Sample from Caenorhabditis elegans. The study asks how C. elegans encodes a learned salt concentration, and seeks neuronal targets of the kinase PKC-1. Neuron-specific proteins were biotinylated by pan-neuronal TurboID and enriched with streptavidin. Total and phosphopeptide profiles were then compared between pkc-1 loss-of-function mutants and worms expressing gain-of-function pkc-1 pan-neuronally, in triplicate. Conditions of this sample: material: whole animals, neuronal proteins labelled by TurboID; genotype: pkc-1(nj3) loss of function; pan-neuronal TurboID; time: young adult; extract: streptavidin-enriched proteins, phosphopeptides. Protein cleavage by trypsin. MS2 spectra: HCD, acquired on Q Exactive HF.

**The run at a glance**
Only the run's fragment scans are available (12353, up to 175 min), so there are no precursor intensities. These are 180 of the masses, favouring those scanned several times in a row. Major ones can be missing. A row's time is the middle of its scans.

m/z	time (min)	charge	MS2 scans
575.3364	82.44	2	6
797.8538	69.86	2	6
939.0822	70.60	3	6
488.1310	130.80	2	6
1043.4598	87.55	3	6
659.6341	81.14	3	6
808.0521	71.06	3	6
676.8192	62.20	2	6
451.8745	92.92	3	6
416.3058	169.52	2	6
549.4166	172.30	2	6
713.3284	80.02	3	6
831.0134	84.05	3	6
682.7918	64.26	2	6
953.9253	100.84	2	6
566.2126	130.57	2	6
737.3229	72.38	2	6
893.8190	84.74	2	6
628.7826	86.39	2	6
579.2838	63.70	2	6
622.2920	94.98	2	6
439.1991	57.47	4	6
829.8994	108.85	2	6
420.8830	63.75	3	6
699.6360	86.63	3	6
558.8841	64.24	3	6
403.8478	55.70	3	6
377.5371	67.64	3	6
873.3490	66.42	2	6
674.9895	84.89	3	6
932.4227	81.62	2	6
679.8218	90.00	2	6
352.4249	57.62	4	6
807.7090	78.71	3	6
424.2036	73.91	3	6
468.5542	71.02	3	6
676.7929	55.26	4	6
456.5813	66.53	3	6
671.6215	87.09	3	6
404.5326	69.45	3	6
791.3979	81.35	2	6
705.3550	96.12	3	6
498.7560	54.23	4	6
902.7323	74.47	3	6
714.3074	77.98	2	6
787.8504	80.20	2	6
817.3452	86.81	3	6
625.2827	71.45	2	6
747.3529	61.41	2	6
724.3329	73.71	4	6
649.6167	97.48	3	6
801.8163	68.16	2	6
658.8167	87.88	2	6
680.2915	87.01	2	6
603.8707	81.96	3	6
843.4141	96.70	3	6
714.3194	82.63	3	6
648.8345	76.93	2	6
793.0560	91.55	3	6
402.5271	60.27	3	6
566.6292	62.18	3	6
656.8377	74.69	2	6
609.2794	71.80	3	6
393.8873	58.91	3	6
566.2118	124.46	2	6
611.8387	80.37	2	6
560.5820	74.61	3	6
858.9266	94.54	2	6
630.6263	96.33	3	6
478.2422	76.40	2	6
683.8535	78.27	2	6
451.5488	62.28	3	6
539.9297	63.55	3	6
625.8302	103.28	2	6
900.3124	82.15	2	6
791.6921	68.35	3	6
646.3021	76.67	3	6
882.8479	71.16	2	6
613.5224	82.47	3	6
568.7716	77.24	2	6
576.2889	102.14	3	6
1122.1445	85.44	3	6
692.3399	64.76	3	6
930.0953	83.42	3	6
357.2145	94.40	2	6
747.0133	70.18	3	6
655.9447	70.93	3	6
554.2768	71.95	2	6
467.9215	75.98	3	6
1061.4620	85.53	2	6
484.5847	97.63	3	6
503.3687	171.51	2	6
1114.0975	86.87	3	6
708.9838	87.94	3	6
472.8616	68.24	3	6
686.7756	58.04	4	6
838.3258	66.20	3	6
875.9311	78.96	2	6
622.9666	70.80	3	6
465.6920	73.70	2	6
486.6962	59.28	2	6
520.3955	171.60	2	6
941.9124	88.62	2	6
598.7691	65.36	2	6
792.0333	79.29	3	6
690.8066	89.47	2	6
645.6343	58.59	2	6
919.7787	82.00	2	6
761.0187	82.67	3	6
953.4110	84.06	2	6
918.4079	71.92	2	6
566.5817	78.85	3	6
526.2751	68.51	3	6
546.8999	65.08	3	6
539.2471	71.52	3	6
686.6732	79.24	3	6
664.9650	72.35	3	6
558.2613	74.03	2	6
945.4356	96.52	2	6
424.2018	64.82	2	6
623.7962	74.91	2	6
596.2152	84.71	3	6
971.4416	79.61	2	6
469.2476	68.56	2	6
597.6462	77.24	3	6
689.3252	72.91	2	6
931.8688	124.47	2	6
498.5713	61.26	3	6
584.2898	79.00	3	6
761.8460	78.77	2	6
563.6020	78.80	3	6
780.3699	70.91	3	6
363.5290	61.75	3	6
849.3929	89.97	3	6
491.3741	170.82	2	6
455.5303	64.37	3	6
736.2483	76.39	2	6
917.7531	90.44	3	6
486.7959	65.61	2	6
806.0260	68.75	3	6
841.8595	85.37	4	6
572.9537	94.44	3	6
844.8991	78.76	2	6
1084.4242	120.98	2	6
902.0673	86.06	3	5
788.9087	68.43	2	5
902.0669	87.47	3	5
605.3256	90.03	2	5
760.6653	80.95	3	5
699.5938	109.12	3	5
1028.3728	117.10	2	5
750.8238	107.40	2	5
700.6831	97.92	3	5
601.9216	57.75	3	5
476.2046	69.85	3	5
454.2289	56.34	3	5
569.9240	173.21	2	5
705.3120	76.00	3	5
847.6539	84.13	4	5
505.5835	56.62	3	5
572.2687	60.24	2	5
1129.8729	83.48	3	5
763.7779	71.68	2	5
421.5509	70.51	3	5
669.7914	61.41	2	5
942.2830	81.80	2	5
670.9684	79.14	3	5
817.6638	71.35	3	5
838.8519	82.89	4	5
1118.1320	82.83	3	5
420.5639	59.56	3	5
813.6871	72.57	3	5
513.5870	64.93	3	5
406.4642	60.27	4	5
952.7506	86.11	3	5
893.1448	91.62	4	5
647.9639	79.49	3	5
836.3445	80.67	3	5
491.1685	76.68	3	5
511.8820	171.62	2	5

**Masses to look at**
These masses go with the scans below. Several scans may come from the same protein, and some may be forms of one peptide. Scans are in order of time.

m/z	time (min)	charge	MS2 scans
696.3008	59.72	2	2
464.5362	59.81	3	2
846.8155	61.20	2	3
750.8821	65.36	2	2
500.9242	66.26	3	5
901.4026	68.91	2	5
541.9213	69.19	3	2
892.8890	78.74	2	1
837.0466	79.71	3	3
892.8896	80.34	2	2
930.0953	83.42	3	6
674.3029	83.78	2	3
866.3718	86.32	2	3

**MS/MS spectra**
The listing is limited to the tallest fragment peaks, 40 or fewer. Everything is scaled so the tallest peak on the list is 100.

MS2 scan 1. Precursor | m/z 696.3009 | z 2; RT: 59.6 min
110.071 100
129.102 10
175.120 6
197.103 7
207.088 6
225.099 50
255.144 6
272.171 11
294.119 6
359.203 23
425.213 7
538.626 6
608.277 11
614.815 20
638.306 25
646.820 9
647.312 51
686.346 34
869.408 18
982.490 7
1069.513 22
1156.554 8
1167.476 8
Rank 1: HSSLGGS[Phospho]PTESPR
Reliability: secure, 99%
Alternative assignments: none found
Annotated peaks:
m/z 110.071: imm(H)
m/z 175.120: y1
m/z 197.103: a2
m/z 207.088: b2-H2O
m/z 225.099: b2
m/z 255.144: y2-NH3
m/z 272.171: y2
m/z 294.119: b3-H2O
m/z 359.203: y3
m/z 425.213: b4
m/z 608.277: b7-H3PO4
m/z 647.312: precursor-H3PO4(2+)
m/z 686.346: y6
m/z 869.408: y9-H3PO4
m/z 982.490: y10-H3PO4
m/z 1156.554: y12-H3PO4

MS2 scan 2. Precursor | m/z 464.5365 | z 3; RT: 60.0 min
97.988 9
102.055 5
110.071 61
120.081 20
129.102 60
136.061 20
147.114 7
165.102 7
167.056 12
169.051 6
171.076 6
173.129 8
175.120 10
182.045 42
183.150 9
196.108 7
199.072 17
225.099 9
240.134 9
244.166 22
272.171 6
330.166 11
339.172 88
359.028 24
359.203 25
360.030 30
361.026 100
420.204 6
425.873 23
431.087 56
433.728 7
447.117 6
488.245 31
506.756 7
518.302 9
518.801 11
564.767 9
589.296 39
Same neutral mass as scan 1, in a different charge state and at about the same time. Recurring here: scan 1's b2, y1, y2 and y3.
Rank 1: HSSLGGS[Phospho]PTESPR
Reliability: favoured, 75%
Alternative assignments: HSS[Phospho]LGGSPTESPR [outside chance, 20%]
Annotated peaks under the best match:
m/z 102.055: imm(E)
m/z 110.071: imm(H)
m/z 175.120: y1
m/z 225.099: b2
m/z 272.171: y2
m/z 359.203: y3
m/z 488.245: y4
m/z 589.296: y5

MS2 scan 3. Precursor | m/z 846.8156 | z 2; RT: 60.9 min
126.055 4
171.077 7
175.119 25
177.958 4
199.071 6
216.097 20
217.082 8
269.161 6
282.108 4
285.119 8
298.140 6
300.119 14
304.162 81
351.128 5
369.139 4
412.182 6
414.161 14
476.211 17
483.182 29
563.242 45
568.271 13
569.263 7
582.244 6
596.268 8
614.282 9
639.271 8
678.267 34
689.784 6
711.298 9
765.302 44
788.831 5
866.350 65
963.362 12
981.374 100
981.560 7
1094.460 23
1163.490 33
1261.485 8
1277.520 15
Rank 1: ESTNS[Phospho]LDTSDSGDER
Reliability: secure, 99%
Alternative assignments: none found
Annotated peaks:
m/z 175.119: y1
m/z 199.071: b2-H2O
m/z 216.097: internal TN
m/z 217.082: b2
m/z 300.119: b3-H2O
m/z 304.162: y2
m/z 414.161: b4-H2O
m/z 476.211: y4
m/z 563.242: y5
m/z 582.244: y11-H3PO4(2+)
m/z 614.282: b6-H3PO4
m/z 639.271: y12-H3PO4(2+)
m/z 678.267: y6
m/z 689.784: y13-H3PO4(2+)
m/z 765.302: y7
m/z 866.350: y8
m/z 963.362: y9-H2O
m/z 981.374: y9
m/z 1094.460: y10
m/z 1163.490: y11-H3PO4
m/z 1277.520: y12-H3PO4

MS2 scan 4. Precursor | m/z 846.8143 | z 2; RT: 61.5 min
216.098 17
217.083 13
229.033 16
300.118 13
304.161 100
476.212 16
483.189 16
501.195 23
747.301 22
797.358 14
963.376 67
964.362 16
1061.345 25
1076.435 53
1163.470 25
The same precursor as scan 3. A modification may sit on another residue here, which would move the fragments between the two sites. Recurring here: scan 3's b2, y2 and y4.
Rank 1: ESTNSLDTS[Phospho]DSGDER
Reliability: uncertain, 55%
Alternative assignments: ESTNSLDTSDS[Phospho]GDER [uncertain, 40%]
Annotated peaks under the best match:
m/z 216.098: internal TN
m/z 217.083: b2
m/z 300.118: b3-H2O
m/z 304.161: y2
m/z 476.212: y4
m/z 501.195: b5-H2O
m/z 963.376: y9-H3PO4
m/z 1061.345: y9

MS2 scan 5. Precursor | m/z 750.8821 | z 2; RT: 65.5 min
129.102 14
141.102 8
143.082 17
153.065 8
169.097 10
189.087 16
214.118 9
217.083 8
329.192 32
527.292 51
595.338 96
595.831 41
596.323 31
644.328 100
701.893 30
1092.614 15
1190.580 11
Rank 1: AAAPPASLKS[Phospho]PTPGR
Reliability: probable, 85%
Alternative assignments: other [outside chance, 15%]
Annotated peaks:
m/z 141.102: internal AP-CO
m/z 143.082: b2
m/z 169.097: internal AP
m/z 214.118: b3
m/z 329.192: y3
m/z 527.292: y5
m/z 595.338: y12-H3PO4(2+)
m/z 596.323: y6-H3PO4
m/z 644.328: y12(2+)
m/z 701.893: precursor-H3PO4(2+)
m/z 1092.614: y11-H3PO4
m/z 1190.580: y11

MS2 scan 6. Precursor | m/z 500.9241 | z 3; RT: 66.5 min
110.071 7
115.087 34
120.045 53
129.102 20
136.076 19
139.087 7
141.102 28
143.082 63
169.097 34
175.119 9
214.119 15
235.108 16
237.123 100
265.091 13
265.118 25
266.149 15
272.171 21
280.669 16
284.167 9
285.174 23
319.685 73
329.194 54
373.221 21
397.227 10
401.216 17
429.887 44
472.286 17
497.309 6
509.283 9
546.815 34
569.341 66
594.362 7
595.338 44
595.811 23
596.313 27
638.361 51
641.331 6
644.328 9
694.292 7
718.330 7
Same neutral mass as scan 5, in a different charge state. A modification may sit on another residue here, which would move the fragments between the two sites. The peaks in common include scan 5's b2, b3, y3 and y12(2+).
Rank 1: AAAPPASLKSPT[Phospho]PGR
Reliability: uncertain, 50%
Alternative assignments: AAAPPASLKS[Phospho]PTPGR [uncertain, 45%]
Annotated peaks under the best match:
m/z 115.087: a2
m/z 143.082: b2
m/z 175.119: y1
m/z 214.119: b3
m/z 266.149: internal APP
m/z 329.194: y3
m/z 429.887: y12(3+)
m/z 497.309: internal PASLK
m/z 509.283: y5-H3PO4
m/z 546.815: y11-H3PO4(2+)
m/z 594.362: internal PPASLK
m/z 595.338: y12-H3PO4(2+)
m/z 596.313: y6-H3PO4
m/z 644.328: y12(2+)
m/z 694.292: y6

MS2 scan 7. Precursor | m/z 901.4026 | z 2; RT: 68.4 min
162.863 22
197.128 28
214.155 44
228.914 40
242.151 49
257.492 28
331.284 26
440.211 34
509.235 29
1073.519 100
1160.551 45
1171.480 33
Rank 1: QLNTSSPSTSSQS[Phospho]LER
Reliability: outside chance, 15%
Alternative assignments: QLNTSSPSTSS[Phospho]QSLER [outside chance, 15%]; QLNTSSPSTS[Phospho]SQSLER [outside chance, 15%]; QLNTSSPS[Phospho]TSSQSLER [outside chance, 10%]; other [uncertain, 45%]
Annotated peaks under the best match:
m/z 214.155: a2
m/z 242.151: b2
m/z 440.211: b4-NH3
m/z 1073.519: y10-H3PO4
m/z 1160.551: y11-H3PO4
m/z 1171.480: y10

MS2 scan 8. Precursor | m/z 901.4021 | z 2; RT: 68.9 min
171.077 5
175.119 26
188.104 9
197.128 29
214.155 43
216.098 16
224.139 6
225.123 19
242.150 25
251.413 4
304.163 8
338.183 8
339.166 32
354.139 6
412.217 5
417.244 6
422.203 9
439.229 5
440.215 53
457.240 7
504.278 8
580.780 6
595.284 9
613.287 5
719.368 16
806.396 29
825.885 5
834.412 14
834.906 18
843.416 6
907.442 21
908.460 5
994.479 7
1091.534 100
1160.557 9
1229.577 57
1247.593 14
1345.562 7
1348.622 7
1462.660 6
Rank 1: QLNTSS[Phospho]PSTSSQSLER
Reliability: secure, 99%
Alternative assignments: none found
Annotated peaks:
m/z 175.119: y1
m/z 188.104: internal NT-CO
m/z 214.155: a2
m/z 216.098: internal NT
m/z 224.139: b2-H2O
m/z 225.123: b2-NH3
m/z 242.150: b2
m/z 304.163: y2
m/z 338.183: b3-H2O
m/z 339.166: b3-NH3
m/z 417.244: y3
m/z 439.229: b4-H2O
m/z 440.215: b4-NH3
m/z 457.240: b4
m/z 504.278: y4
m/z 580.780: y11-H3PO4(2+)
m/z 613.287: b6-H3PO4
m/z 719.368: y6
m/z 806.396: y7
m/z 907.442: y8
m/z 994.479: y9
m/z 1091.534: y10
m/z 1160.557: y11-H3PO4
m/z 1247.593: y12-H3PO4
m/z 1345.562: y12
m/z 1348.622: y13-H3PO4
m/z 1462.660: y14-H3PO4

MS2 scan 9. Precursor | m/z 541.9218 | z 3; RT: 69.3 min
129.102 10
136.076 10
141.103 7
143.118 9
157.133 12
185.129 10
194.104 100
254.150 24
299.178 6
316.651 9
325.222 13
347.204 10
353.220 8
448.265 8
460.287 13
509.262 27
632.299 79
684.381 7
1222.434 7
Rank 1: S[Phospho]TDRETAVSHLTAR
Reliability: uncertain, 45%
Alternative assignments: STDRET[Phospho]AVSHLTAR [outside chance, 25%]; ST[Phospho]DRETAVSHLTAR [outside chance, 20%]; other [outside chance, 10%]
Annotated peaks under the best match:
m/z 299.178: y5(2+)
m/z 347.204: y3
m/z 460.287: y4
m/z 509.262: precursor-H3PO4(3+)
m/z 684.381: y6

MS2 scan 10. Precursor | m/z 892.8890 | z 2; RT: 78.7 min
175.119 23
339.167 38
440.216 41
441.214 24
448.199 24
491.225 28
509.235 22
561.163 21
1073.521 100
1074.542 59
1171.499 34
Rank 1: [Gln->pyro-Glu]-QLNTSSPSTSSQS[Phospho]LER
Reliability: outside chance, 20%
Alternative assignments: [Gln->pyro-Glu]-QLNTSSPSTS[Phospho]SQSLER [outside chance, 20%]; [Gln->pyro-Glu]-QLNTSSPSTSS[Phospho]QSLER [outside chance, 20%]; [Gln->pyro-Glu]-QLNTSSPS[Phospho]TSSQSLER [outside chance, 15%]; other [outside chance, 25%]
Annotated peaks under the best match:
m/z 175.119: y1
m/z 339.167: b3
m/z 440.216: b4
m/z 509.235: b5-H2O
m/z 1073.521: y10-H3PO4
m/z 1171.499: y10

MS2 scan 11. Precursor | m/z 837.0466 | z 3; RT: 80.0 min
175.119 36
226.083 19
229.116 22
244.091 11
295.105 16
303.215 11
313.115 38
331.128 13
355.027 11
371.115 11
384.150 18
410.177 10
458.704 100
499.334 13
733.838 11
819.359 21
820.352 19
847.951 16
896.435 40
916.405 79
Rank 1: ENSANDSPANTNDVDIVSS[Phospho]PVKR
Reliability: uncertain, 60%
Alternative assignments: ENSANDSPANTNDVDIVS[Phospho]SPVKR [outside chance, 25%]; other [outside chance, 15%]
Annotated peaks under the best match:
m/z 175.119: y1
m/z 226.083: b2-H2O
m/z 244.091: b2
m/z 303.215: y2
m/z 313.115: b3-H2O
m/z 331.128: b3
m/z 384.150: b4-H2O
m/z 499.334: y4
m/z 896.435: y16(2+)

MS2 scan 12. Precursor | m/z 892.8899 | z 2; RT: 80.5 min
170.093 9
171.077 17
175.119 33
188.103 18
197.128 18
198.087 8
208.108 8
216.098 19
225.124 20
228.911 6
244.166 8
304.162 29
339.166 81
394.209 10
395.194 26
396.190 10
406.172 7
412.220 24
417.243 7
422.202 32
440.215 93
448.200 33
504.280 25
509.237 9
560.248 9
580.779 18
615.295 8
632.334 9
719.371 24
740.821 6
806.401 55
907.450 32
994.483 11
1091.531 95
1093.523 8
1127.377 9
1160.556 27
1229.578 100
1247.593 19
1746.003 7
Compared with scan 8, this peptide measures about 17.02 Da lighter. The peaks in common include that scan's y2, y3, y4, y6, y7, y8, y9 and y10. Shifted by that mass: that scan's b2 to 225.124, b4 to 440.215.
Rank 1: [Gln->pyro-Glu]-QLNTSS[Phospho]PSTSSQSLER
Reliability: secure, 99%
Alternative assignments: none found
Annotated peaks:
m/z 175.119: y1
m/z 188.103: internal NT-CO
m/z 197.128: a2
m/z 198.087: internal NT-H2O
m/z 216.098: internal NT
m/z 225.124: b2
m/z 304.162: y2
m/z 339.166: b3
m/z 412.220: a4
m/z 417.243: y3
m/z 422.202: b4-H2O
m/z 440.215: b4
m/z 504.280: y4
m/z 509.237: b5-H2O
m/z 580.779: y11-H3PO4(2+)
m/z 632.334: y5
m/z 719.371: y6
m/z 806.401: y7
m/z 907.450: y8
m/z 994.483: y9
m/z 1091.531: y10
m/z 1160.556: y11-H3PO4
m/z 1247.593: y12-H3PO4

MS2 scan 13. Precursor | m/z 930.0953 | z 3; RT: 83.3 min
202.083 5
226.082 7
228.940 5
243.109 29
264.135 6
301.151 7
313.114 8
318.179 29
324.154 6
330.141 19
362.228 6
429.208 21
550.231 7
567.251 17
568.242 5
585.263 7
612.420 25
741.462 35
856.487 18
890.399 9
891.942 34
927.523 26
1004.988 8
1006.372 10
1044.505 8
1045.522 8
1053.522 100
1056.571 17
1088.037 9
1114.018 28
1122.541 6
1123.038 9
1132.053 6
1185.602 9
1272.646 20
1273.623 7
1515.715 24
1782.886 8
Rank 1: VSNQSS[Phospho]PPEPAVNESEEADEPVLKR
Reliability: probable, 95%
Alternative assignments: none found
Annotated peaks:
m/z 202.083: internal SN
m/z 243.109: internal NQ
m/z 301.151: b3
m/z 324.154: internal PPE
m/z 330.141: internal SNQ
m/z 362.228: y6-H2O(2+)
m/z 429.208: b4
m/z 585.263: b6-H3PO4
m/z 612.420: y5
m/z 741.462: y6
m/z 856.487: y7
m/z 891.942: y16(2+)
m/z 927.523: y8
m/z 1004.988: y18(2+)
m/z 1006.372: b9
m/z 1044.505: y19-H2O(2+)
m/z 1053.522: y19(2+)
m/z 1056.571: y9
m/z 1088.037: y20-H3PO4(2+)
m/z 1185.602: y10
m/z 1272.646: y11
m/z 1515.715: y13
m/z 1782.886: y16

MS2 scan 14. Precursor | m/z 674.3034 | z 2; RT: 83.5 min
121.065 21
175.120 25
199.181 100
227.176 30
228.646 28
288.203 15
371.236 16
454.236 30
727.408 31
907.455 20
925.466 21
Rank 1: LLES[Phospho]PSTAT[Phospho]LR
Reliability: uncertain, 50%
Alternative assignments: LLES[Phospho]PS[Phospho]TATLR [outside chance, 30%]; LLES[Phospho]PST[Phospho]ATLR [outside chance, 15%]
Annotated peaks under the best match:
m/z 175.120: y1
m/z 199.181: a2
m/z 227.176: b2
m/z 288.203: y2
m/z 371.236: y3-H3PO4
m/z 727.408: y7-H3PO4

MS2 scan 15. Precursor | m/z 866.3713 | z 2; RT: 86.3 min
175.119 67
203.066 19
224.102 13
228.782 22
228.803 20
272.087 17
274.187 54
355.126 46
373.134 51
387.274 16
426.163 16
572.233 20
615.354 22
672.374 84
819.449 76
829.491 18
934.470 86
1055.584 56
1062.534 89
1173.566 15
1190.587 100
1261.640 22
Rank 1: SDS[Phospho]TAQQDFGNNIVR
Reliability: probable, 95%
Alternative assignments: none found
Annotated peaks:
m/z 175.119: y1
m/z 203.066: b2
m/z 272.087: b3-H3PO4
m/z 274.187: y2
m/z 373.134: b4-H3PO4
m/z 387.274: y3
m/z 572.233: b6-H3PO4
m/z 615.354: y5
m/z 672.374: y6
m/z 819.449: y7
m/z 934.470: y8
m/z 1062.534: y9
m/z 1173.566: y10-NH3
m/z 1190.587: y10
m/z 1261.640: y11

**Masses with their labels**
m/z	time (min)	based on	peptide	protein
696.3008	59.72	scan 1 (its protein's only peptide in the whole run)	HSSLGGS[Phospho]PTESPR	sad-1 (rests on one peptide)
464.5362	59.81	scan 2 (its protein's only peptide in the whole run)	HSSLGGS[Phospho]PTESPR (site uncertain)	sad-1 (rests on one peptide)
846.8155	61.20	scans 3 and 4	ESTNS[Phospho]LDTSDSGDER	tom-1
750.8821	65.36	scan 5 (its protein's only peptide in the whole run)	AAAPPASLKS[Phospho]PTPGR	clik-1 (rests on one peptide)
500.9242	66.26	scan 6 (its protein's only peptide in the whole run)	AAAPPASLKSPT[Phospho]PGR (site uncertain)	clik-1 (rests on one peptide)
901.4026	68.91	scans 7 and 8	QLNTSS[Phospho]PSTSSQSLER	tom-1
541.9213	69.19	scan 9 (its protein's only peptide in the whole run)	S[Phospho]TDRETAVSHLTAR (site uncertain)	F26F2.7 (rests on one peptide)
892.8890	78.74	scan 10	[Gln->pyro-Glu]-QLNTSSPSTSSQS[Phospho]LER (only a guess)	tom-1, if the peptide is right
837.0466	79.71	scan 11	ENSANDSPANTNDVDIVSS[Phospho]PVKR (site uncertain)	hmg-12
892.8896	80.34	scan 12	[Gln->pyro-Glu]-QLNTSS[Phospho]PSTSSQSLER	tom-1
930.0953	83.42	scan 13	VSNQSS[Phospho]PPEPAVNESEEADEPVLKR	hmg-12
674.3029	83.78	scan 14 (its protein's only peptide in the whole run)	LLES[Phospho]PSTAT[Phospho]LR (site uncertain)	arrd-25 (rests on one peptide)
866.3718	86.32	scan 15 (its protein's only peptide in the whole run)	SDS[Phospho]TAQQDFGNNIVR	unc-13 (rests on one peptide)

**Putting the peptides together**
- Scans 3, 4, 8 and 12: 2 peptides of Lethal giant larvae homologue 2 domain-containing protein (tom-1, A0A0K3ATN9). These scans cover residues 557-571 and 845-860 of its 1255 residues. Scans 7 and 10 may belong here too.
- Scans 11 and 13: 2 peptides of High mobility group protein hmg-12 (hmg-12, G5EDQ2). These scans cover residues 74-96 and 246-270 of its 315 residues.